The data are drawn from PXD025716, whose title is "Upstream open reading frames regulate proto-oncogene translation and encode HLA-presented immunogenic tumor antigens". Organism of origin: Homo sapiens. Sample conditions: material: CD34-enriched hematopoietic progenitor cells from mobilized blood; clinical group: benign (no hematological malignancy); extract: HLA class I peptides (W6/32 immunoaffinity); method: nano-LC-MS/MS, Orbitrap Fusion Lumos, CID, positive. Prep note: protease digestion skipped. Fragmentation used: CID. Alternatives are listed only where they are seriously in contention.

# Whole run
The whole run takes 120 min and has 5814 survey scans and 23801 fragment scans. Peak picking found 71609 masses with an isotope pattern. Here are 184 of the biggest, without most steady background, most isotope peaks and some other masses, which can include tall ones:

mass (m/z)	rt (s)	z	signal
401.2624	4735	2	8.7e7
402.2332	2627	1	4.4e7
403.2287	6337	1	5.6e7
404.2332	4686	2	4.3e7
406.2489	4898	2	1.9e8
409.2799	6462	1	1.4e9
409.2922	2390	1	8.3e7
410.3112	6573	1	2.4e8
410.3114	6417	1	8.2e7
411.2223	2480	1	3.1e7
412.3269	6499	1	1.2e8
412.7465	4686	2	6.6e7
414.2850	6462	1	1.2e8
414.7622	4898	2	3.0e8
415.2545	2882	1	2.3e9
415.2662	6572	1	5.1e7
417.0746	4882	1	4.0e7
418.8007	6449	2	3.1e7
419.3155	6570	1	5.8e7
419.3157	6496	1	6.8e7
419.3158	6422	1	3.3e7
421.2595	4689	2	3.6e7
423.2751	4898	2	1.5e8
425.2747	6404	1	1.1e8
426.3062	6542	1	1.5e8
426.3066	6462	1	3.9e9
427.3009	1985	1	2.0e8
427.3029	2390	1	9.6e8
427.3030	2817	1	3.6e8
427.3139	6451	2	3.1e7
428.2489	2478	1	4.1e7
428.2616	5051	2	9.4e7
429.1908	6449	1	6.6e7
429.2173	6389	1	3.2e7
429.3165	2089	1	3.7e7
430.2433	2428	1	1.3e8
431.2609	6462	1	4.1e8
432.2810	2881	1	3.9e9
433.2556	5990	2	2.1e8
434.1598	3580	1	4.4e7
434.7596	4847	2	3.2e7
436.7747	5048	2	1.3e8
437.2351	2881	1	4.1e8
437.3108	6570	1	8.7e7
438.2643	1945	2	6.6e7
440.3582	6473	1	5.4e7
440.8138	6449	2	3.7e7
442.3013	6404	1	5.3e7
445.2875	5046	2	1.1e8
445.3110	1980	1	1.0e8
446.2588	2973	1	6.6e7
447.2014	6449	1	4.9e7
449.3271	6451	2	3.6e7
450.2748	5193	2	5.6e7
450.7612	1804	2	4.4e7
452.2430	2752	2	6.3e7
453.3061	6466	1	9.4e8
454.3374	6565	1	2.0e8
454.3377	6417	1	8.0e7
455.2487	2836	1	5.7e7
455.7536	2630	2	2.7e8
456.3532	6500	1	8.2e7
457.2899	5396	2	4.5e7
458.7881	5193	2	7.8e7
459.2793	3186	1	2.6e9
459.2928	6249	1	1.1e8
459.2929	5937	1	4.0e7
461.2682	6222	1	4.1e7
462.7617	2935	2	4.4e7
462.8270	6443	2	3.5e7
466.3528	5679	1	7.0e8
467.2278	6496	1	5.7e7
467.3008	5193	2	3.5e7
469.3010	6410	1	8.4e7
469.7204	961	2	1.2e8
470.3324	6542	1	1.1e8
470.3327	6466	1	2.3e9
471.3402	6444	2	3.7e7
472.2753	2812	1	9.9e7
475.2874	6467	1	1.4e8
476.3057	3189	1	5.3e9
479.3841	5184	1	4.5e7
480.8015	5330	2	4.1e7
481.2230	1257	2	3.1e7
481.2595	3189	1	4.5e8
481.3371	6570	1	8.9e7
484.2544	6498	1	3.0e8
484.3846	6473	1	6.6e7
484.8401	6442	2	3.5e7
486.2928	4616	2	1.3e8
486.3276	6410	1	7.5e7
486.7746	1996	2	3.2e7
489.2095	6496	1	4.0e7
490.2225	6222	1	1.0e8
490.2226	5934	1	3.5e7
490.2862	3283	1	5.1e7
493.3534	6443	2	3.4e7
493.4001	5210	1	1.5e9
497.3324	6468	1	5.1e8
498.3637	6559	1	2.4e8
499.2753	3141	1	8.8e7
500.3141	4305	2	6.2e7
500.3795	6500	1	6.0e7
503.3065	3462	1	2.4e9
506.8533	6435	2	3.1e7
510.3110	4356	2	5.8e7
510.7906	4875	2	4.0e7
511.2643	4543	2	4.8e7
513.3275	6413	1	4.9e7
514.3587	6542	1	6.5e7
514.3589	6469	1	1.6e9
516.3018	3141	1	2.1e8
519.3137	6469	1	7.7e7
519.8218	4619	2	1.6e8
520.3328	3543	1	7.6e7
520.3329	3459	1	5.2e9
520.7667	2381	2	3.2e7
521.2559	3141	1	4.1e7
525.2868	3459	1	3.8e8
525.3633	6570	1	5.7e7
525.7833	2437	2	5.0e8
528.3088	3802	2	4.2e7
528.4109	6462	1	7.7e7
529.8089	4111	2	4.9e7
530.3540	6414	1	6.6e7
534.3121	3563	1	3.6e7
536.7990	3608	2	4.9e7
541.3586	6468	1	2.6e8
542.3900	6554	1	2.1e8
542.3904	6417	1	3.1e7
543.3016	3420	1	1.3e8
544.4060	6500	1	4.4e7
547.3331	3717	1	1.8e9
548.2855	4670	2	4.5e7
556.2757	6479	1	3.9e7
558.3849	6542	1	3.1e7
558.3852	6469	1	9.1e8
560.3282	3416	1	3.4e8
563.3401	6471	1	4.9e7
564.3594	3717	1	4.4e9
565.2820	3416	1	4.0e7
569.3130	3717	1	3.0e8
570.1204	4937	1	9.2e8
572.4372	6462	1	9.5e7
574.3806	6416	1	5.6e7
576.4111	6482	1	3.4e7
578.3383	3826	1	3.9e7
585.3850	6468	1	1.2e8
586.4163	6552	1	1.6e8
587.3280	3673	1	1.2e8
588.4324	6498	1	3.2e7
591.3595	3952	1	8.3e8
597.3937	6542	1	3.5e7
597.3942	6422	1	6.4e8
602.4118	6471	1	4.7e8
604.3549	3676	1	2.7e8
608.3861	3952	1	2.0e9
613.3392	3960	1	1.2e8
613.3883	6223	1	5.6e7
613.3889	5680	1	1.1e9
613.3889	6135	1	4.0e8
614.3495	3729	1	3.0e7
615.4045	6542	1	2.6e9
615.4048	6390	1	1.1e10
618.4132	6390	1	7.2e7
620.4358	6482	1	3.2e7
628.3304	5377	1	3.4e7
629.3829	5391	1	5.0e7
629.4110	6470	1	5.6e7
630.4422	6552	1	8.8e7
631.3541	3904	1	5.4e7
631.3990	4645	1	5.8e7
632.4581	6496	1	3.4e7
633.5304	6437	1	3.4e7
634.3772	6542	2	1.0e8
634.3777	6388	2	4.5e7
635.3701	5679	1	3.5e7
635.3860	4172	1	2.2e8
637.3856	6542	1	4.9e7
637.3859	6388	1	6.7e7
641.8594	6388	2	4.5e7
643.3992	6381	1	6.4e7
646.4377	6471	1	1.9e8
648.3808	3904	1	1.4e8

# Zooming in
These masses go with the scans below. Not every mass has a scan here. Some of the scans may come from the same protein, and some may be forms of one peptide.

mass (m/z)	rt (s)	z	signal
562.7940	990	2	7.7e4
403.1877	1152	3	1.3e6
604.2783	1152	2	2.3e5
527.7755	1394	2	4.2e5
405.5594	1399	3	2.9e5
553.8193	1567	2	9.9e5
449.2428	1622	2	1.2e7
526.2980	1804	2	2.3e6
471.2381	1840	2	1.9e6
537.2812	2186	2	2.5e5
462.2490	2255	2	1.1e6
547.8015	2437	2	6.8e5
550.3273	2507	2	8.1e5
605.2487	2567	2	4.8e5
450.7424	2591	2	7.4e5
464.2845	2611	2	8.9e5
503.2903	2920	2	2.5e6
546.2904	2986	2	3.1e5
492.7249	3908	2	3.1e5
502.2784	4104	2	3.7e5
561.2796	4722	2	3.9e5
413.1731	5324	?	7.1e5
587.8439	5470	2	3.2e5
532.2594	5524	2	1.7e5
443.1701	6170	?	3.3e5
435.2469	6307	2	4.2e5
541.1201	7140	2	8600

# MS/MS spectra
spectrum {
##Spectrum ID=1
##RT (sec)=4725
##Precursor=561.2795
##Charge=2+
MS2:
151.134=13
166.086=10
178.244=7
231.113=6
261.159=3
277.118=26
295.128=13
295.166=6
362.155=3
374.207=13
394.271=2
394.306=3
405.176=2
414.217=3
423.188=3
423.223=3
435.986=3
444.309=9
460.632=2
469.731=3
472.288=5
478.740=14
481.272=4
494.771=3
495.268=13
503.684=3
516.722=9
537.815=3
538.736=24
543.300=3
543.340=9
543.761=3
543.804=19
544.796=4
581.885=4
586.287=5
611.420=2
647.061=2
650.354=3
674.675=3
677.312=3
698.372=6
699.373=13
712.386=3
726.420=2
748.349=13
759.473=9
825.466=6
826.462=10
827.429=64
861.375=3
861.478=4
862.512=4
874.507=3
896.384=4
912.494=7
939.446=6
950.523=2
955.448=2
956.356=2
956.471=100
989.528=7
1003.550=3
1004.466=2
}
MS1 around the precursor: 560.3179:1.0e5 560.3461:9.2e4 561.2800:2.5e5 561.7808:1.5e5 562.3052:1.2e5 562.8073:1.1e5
Interpreted peaks: {"166.086": "y1 +F", "295.128": "y2 +E", "423.188": "y3 +Q", "748.349": "y6 +PDL", "374.207": "b3 +LPY", "586.287": "b5 +PD", "699.373": "b6 +L", "827.429": "b7 +Q", "956.471": "b8 +E", "277.118": "y2-H2O", "405.176": "y3-H2O", "939.446": "b8-NH3"}
Candidate peptides: {"LPYPDLQEF": 0.98}
Protein: AMP deaminase 2 (AMPD2, Q01433)

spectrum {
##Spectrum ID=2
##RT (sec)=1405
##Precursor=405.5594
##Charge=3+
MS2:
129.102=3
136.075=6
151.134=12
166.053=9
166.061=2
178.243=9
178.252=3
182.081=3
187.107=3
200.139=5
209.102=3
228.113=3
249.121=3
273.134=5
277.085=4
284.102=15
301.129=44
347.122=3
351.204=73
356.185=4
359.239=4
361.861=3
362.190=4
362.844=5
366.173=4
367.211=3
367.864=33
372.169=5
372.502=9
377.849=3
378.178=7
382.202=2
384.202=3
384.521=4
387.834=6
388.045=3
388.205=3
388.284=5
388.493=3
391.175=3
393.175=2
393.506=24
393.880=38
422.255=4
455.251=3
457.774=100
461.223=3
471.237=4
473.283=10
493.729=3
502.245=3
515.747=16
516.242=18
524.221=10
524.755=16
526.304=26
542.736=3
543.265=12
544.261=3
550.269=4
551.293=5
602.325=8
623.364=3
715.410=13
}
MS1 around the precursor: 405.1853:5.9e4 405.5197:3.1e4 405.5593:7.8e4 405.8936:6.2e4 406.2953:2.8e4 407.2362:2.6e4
Interpreted peaks: {"359.239": "y3 +ARL", "473.283": "y4 +N", "602.325": "y5 +E", "715.410": "y6 +L", "422.255": "y7 2+ +K", "457.774": "y8 2+ +A", "526.304": "y9 2+ +H", "351.204": "y9 3+", "301.129": "b2 +YH", "372.169": "b3 +A", "273.134": "a2", "136.075": "imm. Y"}
Candidate peptides: {"YHAKLENARL": 0.99}
Protein: Lamin-B1 (LMNB1, P20700)

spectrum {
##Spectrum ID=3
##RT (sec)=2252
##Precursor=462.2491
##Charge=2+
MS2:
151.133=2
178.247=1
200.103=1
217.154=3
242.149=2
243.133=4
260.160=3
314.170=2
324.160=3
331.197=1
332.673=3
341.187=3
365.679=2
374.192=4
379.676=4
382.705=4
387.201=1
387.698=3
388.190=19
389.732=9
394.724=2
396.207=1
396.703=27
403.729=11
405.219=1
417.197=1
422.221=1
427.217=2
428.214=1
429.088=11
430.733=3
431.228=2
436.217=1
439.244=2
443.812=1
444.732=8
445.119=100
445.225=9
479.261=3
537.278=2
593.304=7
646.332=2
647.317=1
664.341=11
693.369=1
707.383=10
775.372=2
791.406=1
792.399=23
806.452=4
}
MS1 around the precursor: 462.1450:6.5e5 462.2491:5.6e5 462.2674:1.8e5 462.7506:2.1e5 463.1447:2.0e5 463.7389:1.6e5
Interpreted peaks: {"260.160": "y2 +QL", "331.197": "y3 +A", "479.261": "b4", "593.304": "b5 +N", "664.341": "b6 +A", "332.673": "b6 2+", "792.399": "b7 +Q", "396.703": "b7 2+", "242.149": "y2-H2O", "243.133": "y2-NH3", "314.170": "y3-NH3", "428.214": "y4-NH3", "646.332": "b6-H2O", "647.317": "b6-NH3", "324.160": "b6-NH3 2+", "775.372": "b7-NH3", "387.698": "b7-H2O 2+", "388.190": "b7-NH3 2+"}
Candidate peptides: {"LHDINAQL": 0.98}
Protein: AP-1 complex subunit beta-1 (AP1B1, Q10567)

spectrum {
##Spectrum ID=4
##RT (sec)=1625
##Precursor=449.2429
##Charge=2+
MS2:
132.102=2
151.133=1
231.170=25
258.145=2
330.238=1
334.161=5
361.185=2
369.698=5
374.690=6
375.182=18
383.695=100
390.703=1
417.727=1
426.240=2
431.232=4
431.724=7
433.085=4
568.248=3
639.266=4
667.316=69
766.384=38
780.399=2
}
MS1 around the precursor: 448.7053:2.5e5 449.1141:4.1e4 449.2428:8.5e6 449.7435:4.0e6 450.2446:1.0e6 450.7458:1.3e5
Interpreted peaks: {"132.102": "y1 +L", "231.170": "y2 +V", "330.238": "y3 +V", "568.248": "b6", "667.316": "b7 +V", "334.161": "b7 2+", "766.384": "b8 +V", "383.695": "b8 2+", "374.690": "b8-H2O 2+", "375.182": "b8-NH3 2+", "258.145": "internal-SAV"}
Candidate peptides: {"SHANSAVVL": 0.90}
Protein: AP-1 complex subunit beta-1 (AP1B1, Q10567) (or a close relative)

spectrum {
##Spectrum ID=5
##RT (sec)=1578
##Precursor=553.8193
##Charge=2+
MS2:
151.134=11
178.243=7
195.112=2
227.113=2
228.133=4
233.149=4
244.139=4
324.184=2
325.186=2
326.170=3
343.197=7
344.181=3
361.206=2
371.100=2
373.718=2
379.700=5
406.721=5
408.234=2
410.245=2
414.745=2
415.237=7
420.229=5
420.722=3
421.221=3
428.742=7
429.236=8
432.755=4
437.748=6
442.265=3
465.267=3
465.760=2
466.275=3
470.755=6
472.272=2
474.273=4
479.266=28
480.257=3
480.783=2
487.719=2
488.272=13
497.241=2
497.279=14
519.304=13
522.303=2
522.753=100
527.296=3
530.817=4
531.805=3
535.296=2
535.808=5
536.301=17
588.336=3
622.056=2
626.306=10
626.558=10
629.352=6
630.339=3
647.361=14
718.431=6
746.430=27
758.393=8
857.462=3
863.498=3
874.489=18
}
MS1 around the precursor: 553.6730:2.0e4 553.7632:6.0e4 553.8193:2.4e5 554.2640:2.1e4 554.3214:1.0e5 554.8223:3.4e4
Interpreted peaks: {"233.149": "y2 +TL", "361.206": "y3 +Q", "588.336": "y5 +QV", "863.498": "y7 +FK", "244.139": "b2 +SR", "519.304": "b4 +FK", "647.361": "b5 +Q", "324.184": "b5 2+", "746.430": "b6 +V", "373.718": "b6 2+", "874.489": "b7 +Q", "437.748": "b7 2+", "488.272": "b8 2+ +T", "343.197": "y3-H2O", "344.181": "y3-NH3", "442.265": "y4-H2O", "227.113": "b2-NH3", "629.352": "b5-H2O", "630.339": "b5-NH3", "857.462": "b7-NH3", "428.742": "b7-H2O 2+", "429.236": "b7-NH3 2+", "479.266": "b8-H2O 2+", "718.431": "a6"}
Candidate peptides: {"SRFKQVQTL": 0.99}
Protein: Protein TESPA1 (TESPA1, A2RU30)

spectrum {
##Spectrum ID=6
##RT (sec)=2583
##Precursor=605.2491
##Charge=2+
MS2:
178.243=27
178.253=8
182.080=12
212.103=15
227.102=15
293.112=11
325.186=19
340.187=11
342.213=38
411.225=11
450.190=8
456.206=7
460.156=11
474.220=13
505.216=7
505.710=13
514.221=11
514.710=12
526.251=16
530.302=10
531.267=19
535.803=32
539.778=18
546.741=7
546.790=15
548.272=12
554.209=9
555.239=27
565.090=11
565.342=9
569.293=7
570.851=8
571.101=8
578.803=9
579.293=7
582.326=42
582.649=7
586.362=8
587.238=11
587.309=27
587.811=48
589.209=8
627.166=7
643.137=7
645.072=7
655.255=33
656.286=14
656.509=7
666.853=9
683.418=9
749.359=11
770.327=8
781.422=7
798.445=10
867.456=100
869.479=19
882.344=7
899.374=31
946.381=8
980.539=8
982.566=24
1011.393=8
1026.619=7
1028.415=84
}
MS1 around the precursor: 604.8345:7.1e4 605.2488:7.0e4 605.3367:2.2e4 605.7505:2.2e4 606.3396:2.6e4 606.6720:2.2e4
Interpreted peaks: {"182.080": "y1 +Y", "554.209": "y4 +NEE", "655.255": "y5 +T", "212.103": "b2 +NP", "555.239": "b5 +DDI", "656.286": "b6 +T", "770.327": "b7 +N", "899.374": "b8 +E", "1028.415": "b9 +E", "293.112": "y2-H2O", "882.344": "b8-NH3", "1011.393": "b9-NH3"}
Candidate peptides: {"NPDDITNEEY": 0.99}
Protein: Heat shock protein HSP 90-alpha (HSP90AA1, P07900) (or a close relative)

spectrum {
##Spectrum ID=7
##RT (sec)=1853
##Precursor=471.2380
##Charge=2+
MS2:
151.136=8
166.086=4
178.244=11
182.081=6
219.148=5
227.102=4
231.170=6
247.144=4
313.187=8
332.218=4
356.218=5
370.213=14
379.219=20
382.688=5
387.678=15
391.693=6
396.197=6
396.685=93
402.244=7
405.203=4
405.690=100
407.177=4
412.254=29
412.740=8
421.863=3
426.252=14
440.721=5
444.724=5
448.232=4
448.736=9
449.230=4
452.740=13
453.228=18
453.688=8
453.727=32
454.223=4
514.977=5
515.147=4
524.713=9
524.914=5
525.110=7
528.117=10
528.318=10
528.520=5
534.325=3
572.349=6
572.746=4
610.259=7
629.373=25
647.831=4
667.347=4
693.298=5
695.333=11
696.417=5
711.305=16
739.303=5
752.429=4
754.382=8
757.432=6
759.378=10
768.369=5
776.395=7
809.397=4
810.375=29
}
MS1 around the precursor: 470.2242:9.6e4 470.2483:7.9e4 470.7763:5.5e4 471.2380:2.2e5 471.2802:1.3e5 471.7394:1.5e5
Interpreted peaks: {"231.170": "y2 +VL", "332.218": "y3 +T", "610.259": "b6", "711.305": "b7 +T", "810.375": "b8 +V", "405.690": "b8 2+", "693.298": "b7-H2O", "396.685": "b8-H2O 2+"}
Candidate peptides: {"DHNATATVL": 0.90}
Protein: Signal transducer and activator of transcription 5A (STAT5A, P42229)

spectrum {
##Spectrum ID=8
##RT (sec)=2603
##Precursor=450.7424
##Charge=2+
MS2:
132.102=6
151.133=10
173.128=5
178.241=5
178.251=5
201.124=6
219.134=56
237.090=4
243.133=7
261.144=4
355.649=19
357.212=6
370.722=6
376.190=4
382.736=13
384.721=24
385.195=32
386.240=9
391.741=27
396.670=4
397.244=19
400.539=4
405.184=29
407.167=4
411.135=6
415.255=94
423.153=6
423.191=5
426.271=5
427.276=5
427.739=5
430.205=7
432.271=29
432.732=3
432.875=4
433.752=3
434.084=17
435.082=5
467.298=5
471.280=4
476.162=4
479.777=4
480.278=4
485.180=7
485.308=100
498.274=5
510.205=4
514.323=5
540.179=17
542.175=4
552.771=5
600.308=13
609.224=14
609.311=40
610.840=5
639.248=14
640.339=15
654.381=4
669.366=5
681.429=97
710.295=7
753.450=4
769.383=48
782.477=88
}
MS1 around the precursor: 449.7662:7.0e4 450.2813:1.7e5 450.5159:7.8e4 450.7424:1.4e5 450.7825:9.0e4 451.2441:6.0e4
Interpreted peaks: -
Candidate peptides: not identified
Some peaks fit a peptide that may have been co-isolated: KLGSVPVTV, 2+, precursor 450.28. Ions: y2 219.134, b4 386.240, y4 415.255, b5 485.308, y5 514.323, b7 681.429, b8 782.477

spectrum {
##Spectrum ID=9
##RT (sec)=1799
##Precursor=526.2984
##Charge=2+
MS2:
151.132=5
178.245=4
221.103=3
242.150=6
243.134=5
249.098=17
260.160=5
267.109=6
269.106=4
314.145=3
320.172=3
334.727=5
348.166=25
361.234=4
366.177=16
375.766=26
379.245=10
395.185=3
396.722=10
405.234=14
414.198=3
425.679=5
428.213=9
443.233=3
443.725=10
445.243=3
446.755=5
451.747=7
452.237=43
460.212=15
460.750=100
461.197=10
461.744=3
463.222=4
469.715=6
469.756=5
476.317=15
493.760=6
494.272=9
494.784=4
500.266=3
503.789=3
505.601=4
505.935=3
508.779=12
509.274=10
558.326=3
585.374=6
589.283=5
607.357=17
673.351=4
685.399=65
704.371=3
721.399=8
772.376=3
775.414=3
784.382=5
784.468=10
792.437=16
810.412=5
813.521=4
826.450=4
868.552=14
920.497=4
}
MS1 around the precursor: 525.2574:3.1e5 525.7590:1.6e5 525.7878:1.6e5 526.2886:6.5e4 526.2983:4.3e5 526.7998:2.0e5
Compared with scan 3, this peptide measures about 128.10 Da heavier. The peaks in common include scan 3's y2. Shifted by that mass, divided by the ion's charge: that scan's b4 to 607.357 (b5 here), b5 to 721.399 (b6 here), b6 to 792.437 (b7 here), b6 2+ to 396.722 (b7 2+ here), b7 to 920.497 (b8 here).
Interpreted peaks: {"260.160": "y2 +QL", "445.243": "y4 +NA", "558.326": "y5 +I", "673.351": "y6 +D", "810.412": "y7 +H", "379.245": "b3 +KLH", "494.272": "b4 +D", "607.357": "b5 +I", "721.399": "b6 +N", "792.437": "b7 +A", "396.722": "b7 2+", "920.497": "b8 +Q", "460.750": "b8 2+", "242.150": "y2-H2O", "243.134": "y2-NH3", "428.213": "y4-NH3", "361.234": "b3-H2O", "704.371": "b6-NH3", "775.414": "b7-NH3", "451.747": "b8-H2O 2+", "452.237": "b8-NH3 2+", "314.145": "internal-NAQ", "366.177": "internal-LHD", "414.198": "internal-DINA"}
Candidate peptides: {"KLHDINAQL": 0.98}
Protein: AP-1 complex subunit beta-1 (AP1B1, Q10567)

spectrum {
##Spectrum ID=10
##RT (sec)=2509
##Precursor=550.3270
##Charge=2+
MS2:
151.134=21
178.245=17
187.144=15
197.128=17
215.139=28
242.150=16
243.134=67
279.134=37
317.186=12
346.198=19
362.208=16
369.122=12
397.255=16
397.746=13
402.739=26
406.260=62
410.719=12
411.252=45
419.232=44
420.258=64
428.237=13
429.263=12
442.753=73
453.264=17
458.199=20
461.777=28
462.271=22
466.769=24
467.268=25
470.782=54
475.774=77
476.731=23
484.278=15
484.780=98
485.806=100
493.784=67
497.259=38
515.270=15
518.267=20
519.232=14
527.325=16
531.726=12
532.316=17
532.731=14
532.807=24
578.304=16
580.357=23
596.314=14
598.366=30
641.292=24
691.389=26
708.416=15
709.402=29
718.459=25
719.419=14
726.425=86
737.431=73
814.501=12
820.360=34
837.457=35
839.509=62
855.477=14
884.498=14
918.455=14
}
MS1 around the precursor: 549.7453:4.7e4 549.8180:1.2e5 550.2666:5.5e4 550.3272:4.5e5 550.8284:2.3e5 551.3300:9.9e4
Interpreted peaks: {"814.501": "y7", "485.806": "y8 2+ +R", "598.366": "b5", "726.425": "b6 +Q", "839.509": "b7 +I", "420.258": "b7 2+", "484.780": "b8 2+ +E", "243.134": "y2-H2O", "484.278": "y4-H2O", "467.268": "b4-H2O", "580.357": "b5-H2O", "708.416": "b6-H2O", "709.402": "b6-NH3", "411.252": "b7-H2O 2+", "475.774": "b8-H2O 2+"}
Candidate peptides: {"ERAKLQIEL": 0.99}
Protein: Lamin-B1 (LMNB1, P20700)

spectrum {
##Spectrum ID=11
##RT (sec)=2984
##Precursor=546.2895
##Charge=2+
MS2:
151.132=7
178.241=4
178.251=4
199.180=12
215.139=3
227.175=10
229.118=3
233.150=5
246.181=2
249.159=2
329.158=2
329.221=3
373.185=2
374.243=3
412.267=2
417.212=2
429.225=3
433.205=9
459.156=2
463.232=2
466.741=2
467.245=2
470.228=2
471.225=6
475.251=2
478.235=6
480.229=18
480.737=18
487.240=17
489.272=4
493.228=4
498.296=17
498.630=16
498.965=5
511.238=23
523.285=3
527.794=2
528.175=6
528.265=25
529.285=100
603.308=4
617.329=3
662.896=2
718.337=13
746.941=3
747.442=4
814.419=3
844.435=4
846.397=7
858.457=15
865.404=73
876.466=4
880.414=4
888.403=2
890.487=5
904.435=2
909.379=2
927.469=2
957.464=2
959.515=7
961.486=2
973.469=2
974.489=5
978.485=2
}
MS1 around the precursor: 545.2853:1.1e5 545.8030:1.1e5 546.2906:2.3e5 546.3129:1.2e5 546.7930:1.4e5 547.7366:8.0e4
Interpreted peaks: {"246.181": "y2 +KV", "475.251": "y4 +ND", "603.308": "y5 +Q", "718.337": "y6 +D", "865.404": "y7 +F", "433.205": "y7 2+", "978.485": "y8 +L", "227.175": "b2 +LL", "374.243": "b3 +F", "489.272": "b4 +D", "617.329": "b5 +Q", "846.397": "b7 +ND", "974.489": "b8 +K", "957.464": "b8-NH3", "199.180": "a2"}
Candidate peptides: {"LLFDQNDKV": 0.99}
Protein: Cartilage-associated protein (CRTAP, O75718)

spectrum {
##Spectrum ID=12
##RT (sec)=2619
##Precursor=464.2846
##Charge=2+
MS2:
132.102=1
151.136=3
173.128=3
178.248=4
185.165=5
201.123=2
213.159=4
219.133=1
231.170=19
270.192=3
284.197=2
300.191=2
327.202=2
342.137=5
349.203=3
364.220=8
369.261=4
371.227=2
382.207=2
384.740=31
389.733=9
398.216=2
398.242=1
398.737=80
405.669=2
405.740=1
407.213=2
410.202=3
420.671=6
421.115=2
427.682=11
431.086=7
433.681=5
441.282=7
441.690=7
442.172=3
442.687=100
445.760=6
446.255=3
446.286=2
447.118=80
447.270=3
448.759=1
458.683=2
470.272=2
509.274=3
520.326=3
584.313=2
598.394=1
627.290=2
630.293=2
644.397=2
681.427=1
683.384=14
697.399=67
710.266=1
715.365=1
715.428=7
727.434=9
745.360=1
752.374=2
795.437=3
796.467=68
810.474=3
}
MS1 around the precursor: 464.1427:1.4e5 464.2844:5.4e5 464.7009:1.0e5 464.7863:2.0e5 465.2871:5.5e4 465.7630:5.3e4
Interpreted peaks: {"132.102": "y1 +I", "231.170": "y2 +V", "270.192": "b2 +IR", "470.272": "b4 +EA", "584.313": "b6 +GG", "697.399": "b7 +I", "349.203": "b7 2+", "796.467": "b8 +V", "398.737": "b8 2+", "213.159": "y2-H2O", "382.207": "b3-NH3", "389.733": "b8-H2O 2+", "327.202": "internal-GGIV"}
Candidate peptides: {"IREAGGIVI": 0.99}
Protein: Inositol monophosphatase 2 (IMPA2, O14732)

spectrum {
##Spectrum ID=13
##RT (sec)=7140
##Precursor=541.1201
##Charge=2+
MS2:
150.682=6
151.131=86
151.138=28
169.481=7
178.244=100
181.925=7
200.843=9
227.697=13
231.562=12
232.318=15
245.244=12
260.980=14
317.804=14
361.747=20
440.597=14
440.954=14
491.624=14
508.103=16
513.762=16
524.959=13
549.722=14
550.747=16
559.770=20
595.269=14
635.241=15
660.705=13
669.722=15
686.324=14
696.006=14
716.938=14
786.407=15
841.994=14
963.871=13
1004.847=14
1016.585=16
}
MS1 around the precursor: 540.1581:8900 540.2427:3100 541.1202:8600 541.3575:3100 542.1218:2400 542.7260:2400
Interpreted peaks: -
Candidate peptides: none found

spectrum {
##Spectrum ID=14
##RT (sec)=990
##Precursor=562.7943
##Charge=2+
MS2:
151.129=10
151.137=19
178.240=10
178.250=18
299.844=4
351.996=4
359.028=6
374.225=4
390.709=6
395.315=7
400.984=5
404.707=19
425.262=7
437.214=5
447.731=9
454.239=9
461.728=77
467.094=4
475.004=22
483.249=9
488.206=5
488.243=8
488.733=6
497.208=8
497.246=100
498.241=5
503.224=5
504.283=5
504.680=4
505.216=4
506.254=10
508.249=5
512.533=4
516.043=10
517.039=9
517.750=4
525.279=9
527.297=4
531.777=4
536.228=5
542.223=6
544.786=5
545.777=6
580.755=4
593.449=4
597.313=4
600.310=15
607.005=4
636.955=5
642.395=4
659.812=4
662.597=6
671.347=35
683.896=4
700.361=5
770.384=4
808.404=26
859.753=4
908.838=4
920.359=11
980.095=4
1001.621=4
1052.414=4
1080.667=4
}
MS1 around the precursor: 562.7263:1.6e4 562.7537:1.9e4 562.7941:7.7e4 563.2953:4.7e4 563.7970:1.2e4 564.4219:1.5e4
Interpreted peaks: {"454.239": "y4", "525.279": "y5 +A", "600.310": "b5", "671.347": "b6 +A", "808.404": "b7 +H", "404.707": "b7 2+", "461.728": "b8 2+ +N", "497.246": "b9 2+ +A", "437.214": "y4-NH3", "508.249": "y5-NH3", "488.243": "b9-H2O 2+", "488.733": "b9-NH3 2+"}
Candidate peptides: {"TRENVAHNAL": 0.99}
Protein: Zinc finger protein 197 (ZNF197, O14709)

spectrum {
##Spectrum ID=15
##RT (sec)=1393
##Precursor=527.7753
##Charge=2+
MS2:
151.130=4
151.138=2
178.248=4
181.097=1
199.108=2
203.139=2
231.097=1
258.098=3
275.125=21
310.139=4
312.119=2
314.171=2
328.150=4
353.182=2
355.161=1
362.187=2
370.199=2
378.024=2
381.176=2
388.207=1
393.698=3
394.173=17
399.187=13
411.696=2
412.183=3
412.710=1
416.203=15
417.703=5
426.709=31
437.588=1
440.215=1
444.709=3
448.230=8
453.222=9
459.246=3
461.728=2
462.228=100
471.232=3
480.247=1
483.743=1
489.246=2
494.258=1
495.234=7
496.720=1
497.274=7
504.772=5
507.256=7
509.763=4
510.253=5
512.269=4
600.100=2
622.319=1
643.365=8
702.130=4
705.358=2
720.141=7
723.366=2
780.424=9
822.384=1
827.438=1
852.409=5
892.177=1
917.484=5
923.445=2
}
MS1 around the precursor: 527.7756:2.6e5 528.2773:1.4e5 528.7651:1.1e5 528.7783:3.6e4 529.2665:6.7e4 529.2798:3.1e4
Interpreted peaks: {"203.139": "y2 +AL", "643.365": "y6", "780.424": "y7 +H", "917.484": "y8 +H", "459.246": "y8 2+", "275.125": "b2 +HH", "412.183": "b3 +H", "622.319": "b5 +LP", "723.366": "b6 +T", "362.187": "b6 2+", "852.409": "b7 +E", "426.709": "b7 2+", "923.445": "b8 +A", "462.228": "b8 2+", "314.171": "y3-H2O", "512.269": "y5-H2O", "394.173": "b3-H2O", "507.256": "b4-H2O", "705.358": "b6-H2O", "353.182": "b6-H2O 2+", "417.703": "b7-H2O 2+", "453.222": "b8-H2O 2+", "181.097": "internal-PT-H2O", "199.108": "internal-PT", "231.097": "internal-TE", "310.139": "internal-PTE-H2O", "328.150": "internal-PTE", "388.207": "internal-HHL", "399.187": "internal-PTEA"}
Candidate peptides: {"HHHLPTEAL": 0.99}
Protein: Host cell factor 1 (HCFC1, P51610)

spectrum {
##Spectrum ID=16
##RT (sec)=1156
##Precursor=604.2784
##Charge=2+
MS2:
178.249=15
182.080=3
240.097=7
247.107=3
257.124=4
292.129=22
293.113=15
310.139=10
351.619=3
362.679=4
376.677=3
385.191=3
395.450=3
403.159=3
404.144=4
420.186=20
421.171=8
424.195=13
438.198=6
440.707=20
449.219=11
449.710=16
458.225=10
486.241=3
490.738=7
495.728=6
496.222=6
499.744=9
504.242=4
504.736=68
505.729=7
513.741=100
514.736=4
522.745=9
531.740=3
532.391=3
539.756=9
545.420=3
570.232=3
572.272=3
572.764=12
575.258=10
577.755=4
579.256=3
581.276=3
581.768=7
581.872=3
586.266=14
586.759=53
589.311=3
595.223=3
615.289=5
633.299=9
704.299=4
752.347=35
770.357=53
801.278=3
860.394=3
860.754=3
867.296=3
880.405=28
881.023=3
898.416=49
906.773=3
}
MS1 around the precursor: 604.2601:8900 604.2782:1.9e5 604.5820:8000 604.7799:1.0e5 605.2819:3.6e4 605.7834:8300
Interpreted peaks: {"182.080": "y1 +Y", "310.139": "y2 +Q", "438.198": "y3 +Q", "575.258": "y4 +H", "704.299": "y5 +E", "860.394": "y6 +R", "504.242": "y7 2+ +F", "539.756": "y8 2+ +A", "633.299": "b5", "770.357": "b6 +H", "898.416": "b7 +Q", "449.710": "b7 2+", "513.741": "b8 2+ +Q", "292.129": "y2-H2O", "293.113": "y2-NH3", "420.186": "y3-H2O", "421.171": "y3-NH3", "495.728": "y7-NH3 2+", "486.241": "b4-H2O", "615.289": "b5-H2O", "752.347": "b6-H2O", "376.677": "b6-H2O 2+", "880.405": "b7-H2O", "440.707": "b7-H2O 2+", "504.736": "b8-H2O 2+", "257.124": "internal-QQ"}
Candidate peptides: {"EAFREHQQY": 0.99}
Protein: Epithelial-stromal interaction protein 1 (EPSTI1, Q96J88)

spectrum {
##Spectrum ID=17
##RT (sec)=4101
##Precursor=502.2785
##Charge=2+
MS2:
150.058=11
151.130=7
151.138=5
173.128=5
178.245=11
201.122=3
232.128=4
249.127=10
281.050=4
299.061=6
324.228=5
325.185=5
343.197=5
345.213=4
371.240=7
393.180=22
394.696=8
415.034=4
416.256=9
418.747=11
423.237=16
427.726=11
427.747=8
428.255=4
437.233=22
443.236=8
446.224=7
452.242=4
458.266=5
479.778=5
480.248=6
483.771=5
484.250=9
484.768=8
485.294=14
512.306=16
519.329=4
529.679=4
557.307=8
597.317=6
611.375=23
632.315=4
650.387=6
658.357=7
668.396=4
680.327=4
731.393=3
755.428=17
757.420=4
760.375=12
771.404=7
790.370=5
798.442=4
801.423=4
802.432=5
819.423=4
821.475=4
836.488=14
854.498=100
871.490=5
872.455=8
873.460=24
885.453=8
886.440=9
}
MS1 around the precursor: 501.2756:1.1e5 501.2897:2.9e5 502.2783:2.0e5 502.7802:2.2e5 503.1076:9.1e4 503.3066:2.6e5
Interpreted peaks: {"150.058": "y1 +M", "249.127": "y2 +V", "393.180": "y4 +GS", "680.327": "y7 +STV", "324.228": "b3 +LPL", "512.306": "b5 +ST", "611.375": "b6 +V", "668.396": "b7 +G", "755.428": "b8 +S", "854.498": "b9 +V", "872.455": "y9-H2O", "650.387": "b7-H2O", "836.488": "b9-H2O", "343.197": "internal-VGSV"}
Candidate peptides: {"LPLSTVGSVM": 0.99}
Protein: AP-1 complex subunit beta-1 (AP1B1, Q10567)

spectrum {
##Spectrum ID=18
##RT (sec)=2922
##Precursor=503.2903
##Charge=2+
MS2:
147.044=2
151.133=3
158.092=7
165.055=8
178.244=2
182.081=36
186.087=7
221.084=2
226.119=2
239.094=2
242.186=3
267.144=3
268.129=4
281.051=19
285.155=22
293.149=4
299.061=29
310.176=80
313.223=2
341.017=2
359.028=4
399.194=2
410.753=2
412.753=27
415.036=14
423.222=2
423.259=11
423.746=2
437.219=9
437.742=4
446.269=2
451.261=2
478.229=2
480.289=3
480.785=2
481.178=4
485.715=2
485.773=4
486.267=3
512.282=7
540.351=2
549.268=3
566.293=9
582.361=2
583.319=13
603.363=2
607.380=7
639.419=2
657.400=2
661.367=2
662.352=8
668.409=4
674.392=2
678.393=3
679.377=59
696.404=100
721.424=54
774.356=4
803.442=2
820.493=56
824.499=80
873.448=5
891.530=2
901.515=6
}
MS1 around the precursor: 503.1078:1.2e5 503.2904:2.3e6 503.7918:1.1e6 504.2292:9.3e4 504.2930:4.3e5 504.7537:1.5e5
Interpreted peaks: {"182.081": "y1 +Y", "310.176": "y2 +K", "423.259": "y3 +I", "607.380": "y5 +LA", "721.424": "y6 +N", "820.493": "y7 +V", "410.753": "y7 2+", "891.530": "y8 +A", "446.269": "y8 2+", "186.087": "b2 +NA", "285.155": "b3 +V", "399.194": "b4 +N", "512.282": "b5 +L", "583.319": "b6 +A", "696.404": "b7 +I", "824.499": "b8 +K", "412.753": "b8 2+", "293.149": "y2-NH3", "267.144": "b3-H2O", "268.129": "b3-NH3", "566.293": "b6-NH3", "678.393": "b7-H2O", "679.377": "b7-NH3", "158.092": "a2", "668.409": "a7", "242.186": "internal-IK", "313.223": "internal-AIK"}
Candidate peptides: {"NAVNLAIKY": 0.99}
Protein: WD repeat and HMG-box DNA-binding protein 1 (WDHD1, O75717)

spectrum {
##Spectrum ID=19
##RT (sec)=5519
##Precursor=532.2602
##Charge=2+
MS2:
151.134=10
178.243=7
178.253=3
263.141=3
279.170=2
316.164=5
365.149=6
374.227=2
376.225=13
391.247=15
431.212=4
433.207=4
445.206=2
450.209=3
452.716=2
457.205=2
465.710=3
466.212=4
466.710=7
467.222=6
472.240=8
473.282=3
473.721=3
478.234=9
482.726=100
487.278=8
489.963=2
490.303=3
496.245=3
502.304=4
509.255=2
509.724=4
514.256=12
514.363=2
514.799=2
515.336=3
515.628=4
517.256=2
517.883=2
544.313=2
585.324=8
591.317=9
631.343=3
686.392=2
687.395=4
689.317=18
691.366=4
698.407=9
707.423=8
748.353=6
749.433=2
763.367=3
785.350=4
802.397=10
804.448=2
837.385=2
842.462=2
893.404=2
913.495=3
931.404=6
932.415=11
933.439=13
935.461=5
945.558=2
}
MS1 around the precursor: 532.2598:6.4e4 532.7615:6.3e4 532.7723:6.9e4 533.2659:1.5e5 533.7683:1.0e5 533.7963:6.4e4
Interpreted peaks: {"279.170": "y2 +FL", "748.353": "y7", "316.164": "b3 +VLC", "785.350": "b8", "932.415": "b9 +F"}
Candidate peptides: {"VLCDPGEAFL": 0.90}
Protein: Probable inactive 1-aminocyclopropane-1-carboxylate synthase-like protein 2 (ACCSL, Q4AC99)

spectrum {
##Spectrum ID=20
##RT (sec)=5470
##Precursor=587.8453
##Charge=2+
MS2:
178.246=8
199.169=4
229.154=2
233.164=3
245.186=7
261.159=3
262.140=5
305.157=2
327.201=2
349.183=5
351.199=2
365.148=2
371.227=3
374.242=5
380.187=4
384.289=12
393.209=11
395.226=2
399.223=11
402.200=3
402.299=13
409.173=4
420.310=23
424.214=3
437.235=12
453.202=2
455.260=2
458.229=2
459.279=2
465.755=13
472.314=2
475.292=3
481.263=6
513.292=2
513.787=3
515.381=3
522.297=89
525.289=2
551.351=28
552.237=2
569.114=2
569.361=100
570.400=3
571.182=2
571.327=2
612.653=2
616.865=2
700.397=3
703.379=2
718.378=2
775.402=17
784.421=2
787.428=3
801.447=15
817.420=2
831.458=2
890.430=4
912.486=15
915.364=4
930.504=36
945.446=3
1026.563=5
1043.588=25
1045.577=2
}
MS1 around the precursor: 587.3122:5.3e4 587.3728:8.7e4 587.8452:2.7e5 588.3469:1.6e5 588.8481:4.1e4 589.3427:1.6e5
Interpreted peaks: {"245.186": "y2 +LL", "472.314": "y4 +NL", "700.397": "y6 +NN", "801.447": "y7 +T", "261.159": "b2 +FL", "374.242": "b3 +L", "475.292": "b4 +T", "703.379": "b6 +NN", "817.420": "b7 +N", "930.504": "b8 +L", "1043.588": "b9 +L", "784.421": "y7-NH3", "571.327": "b5-H2O", "912.486": "b8-H2O", "1026.563": "b9-NH3", "233.164": "a2", "455.260": "internal-NNLL"}
Candidate peptides: {"FLLTNNNLLL": 0.99}
Protein: Unconventional myosin-Ib (MYO1B, O43795)

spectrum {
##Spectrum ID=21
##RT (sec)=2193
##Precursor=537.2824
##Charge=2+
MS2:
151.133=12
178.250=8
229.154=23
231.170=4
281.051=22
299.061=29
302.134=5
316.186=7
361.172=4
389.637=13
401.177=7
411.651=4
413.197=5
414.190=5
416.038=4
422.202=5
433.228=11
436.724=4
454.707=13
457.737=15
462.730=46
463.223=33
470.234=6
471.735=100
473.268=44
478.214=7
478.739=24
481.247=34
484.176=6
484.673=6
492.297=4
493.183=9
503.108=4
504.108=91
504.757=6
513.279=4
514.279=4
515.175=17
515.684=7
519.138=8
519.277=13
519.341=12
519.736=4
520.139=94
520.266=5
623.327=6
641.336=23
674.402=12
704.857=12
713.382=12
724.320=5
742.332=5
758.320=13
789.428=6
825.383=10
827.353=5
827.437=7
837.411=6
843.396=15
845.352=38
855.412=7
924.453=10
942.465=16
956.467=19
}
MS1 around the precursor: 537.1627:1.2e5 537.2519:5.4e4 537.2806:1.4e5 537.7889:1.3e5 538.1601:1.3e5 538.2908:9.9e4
Interpreted peaks: {"231.170": "y2 +VL", "433.228": "y4 +SD", "513.279": "b4", "641.336": "b5 +Q", "843.396": "b7 +SD", "422.202": "b7 2+", "942.465": "b8 +V", "471.735": "b8 2+", "623.327": "b5-H2O", "825.383": "b7-H2O", "413.197": "b7-H2O 2+", "924.453": "b8-H2O", "462.730": "b8-H2O 2+", "463.223": "b8-NH3 2+", "302.134": "internal-SDV"}
Candidate peptides: {"ERNLQSDVL": 0.99}
Protein: ATP-dependent DNA/RNA helicase DHX36 (DHX36, Q9H2U1)

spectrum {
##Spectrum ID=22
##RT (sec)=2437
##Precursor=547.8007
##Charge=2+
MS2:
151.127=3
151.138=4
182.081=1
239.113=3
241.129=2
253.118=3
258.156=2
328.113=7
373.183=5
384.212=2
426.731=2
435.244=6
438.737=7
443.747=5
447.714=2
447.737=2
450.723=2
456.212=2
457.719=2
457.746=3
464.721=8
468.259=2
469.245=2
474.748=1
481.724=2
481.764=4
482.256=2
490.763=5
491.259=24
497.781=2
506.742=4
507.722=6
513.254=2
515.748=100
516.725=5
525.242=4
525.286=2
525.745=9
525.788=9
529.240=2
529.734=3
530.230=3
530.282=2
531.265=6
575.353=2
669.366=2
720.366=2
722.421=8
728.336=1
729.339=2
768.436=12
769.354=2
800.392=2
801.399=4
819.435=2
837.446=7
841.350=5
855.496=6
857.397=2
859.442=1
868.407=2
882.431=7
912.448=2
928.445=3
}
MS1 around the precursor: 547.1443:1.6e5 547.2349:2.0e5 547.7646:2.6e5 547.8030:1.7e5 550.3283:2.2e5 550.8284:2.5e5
Interpreted peaks: {"575.353": "y5", "722.421": "y6 +F", "837.446": "y7 +D", "258.156": "b2 +TR", "373.183": "b3 +D", "720.366": "b6 +FSI", "438.737": "b7 2+ +R", "482.256": "b8 2+ +S", "819.435": "y7-H2O", "241.129": "b2-NH3", "859.442": "b7-NH3"}
Candidate peptides: {"TRDFSIRSL": 0.90}
Protein: Signal transducer and activator of transcription 5A (STAT5A, P42229) (or a close relative)

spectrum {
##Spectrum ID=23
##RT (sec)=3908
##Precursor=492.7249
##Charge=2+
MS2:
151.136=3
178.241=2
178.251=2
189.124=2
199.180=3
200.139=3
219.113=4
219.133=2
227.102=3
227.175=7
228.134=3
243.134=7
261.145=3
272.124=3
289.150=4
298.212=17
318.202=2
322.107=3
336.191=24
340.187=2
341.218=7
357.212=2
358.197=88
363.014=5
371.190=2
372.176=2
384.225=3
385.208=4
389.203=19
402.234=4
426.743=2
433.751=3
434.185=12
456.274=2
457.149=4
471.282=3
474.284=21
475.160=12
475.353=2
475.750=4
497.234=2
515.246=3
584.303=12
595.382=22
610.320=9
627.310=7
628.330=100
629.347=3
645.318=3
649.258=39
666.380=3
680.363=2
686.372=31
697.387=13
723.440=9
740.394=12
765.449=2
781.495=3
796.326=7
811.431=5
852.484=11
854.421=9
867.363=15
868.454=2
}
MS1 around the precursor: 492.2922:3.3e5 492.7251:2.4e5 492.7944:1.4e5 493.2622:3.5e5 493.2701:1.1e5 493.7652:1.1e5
Interpreted peaks: {"189.124": "y2 +AV", "336.191": "y3 +F", "649.258": "b6", "796.326": "b7 +F", "867.363": "b8 +A"}
Candidate peptides: {"SQNDGFFAV": 0.90}
Protein: Unconventional myosin-Ib (MYO1B, O43795)
Probably mixed in: ILNPEVVTV, 2+, precursor 492.29. Ions: y2 219.133, b2 227.175, y3 318.202, b3 341.218, b6 666.380, b7 765.449

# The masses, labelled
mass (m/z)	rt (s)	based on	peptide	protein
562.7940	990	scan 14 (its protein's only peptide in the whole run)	TRENVAHNAL	ZNF197 (rests on one peptide)
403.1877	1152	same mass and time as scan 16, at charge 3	EAFREHQQY	EPSTI1
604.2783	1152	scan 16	EAFREHQQY	EPSTI1
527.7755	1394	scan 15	HHHLPTEAL	HCFC1
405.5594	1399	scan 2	YHAKLENARL	LMNB1
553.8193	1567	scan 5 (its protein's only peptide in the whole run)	SRFKQVQTL	TESPA1 (rests on one peptide)
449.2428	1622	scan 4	SHANSAVVL	AP1B1 (or a close relative)
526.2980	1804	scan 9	KLHDINAQL	AP1B1
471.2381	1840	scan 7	DHNATATVL	STAT5A
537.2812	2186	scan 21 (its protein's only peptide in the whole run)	ERNLQSDVL	DHX36 (rests on one peptide)
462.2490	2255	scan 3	LHDINAQL	AP1B1
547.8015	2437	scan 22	TRDFSIRSL	STAT5A (or a close relative)
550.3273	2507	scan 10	ERAKLQIEL	LMNB1
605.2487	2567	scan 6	NPDDITNEEY	HSP90AA1 (or a close relative)
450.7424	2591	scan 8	unlabelled	-
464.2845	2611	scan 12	IREAGGIVI	IMPA2
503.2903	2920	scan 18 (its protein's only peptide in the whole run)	NAVNLAIKY	WDHD1 (rests on one peptide)
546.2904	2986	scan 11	LLFDQNDKV	CRTAP
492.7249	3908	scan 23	SQNDGFFAV	MYO1B
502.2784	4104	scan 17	LPLSTVGSVM	AP1B1
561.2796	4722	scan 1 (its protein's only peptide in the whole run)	LPYPDLQEF	AMPD2 (rests on one peptide)
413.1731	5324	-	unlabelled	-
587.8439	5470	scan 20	FLLTNNNLLL	MYO1B
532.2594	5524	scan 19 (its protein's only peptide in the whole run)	VLCDPGEAFL	ACCSL (rests on one peptide)
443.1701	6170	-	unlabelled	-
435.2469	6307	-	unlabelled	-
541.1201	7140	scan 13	unlabelled	-

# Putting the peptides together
- Scans 2 and 10: 2 peptides of Lamin-B1 (LMNB1, P20700). These scans cover residues 99-107 and 268-277 of its 586 residues.
- Scans 3, 4, 9 and 17: 4 peptides of AP-1 complex subunit beta-1 (AP1B1, Q10567). These scans cover residues 147-155, 249-257 and 795-804 of its 949 residues. 1 of the peptides could also come from a close relative.
- Scans 7 and 22: 2 peptides of Signal transducer and activator of transcription 5A (STAT5A, P42229). These scans cover residues 475-483 and 648-656 of its 794 residues. 1 of the peptides could also come from a close relative.
- Scans 20 and 23: 2 peptides of Unconventional myosin-Ib (MYO1B, O43795). These scans cover residues 1008-1017 and 1041-1049 of its 1136 residues.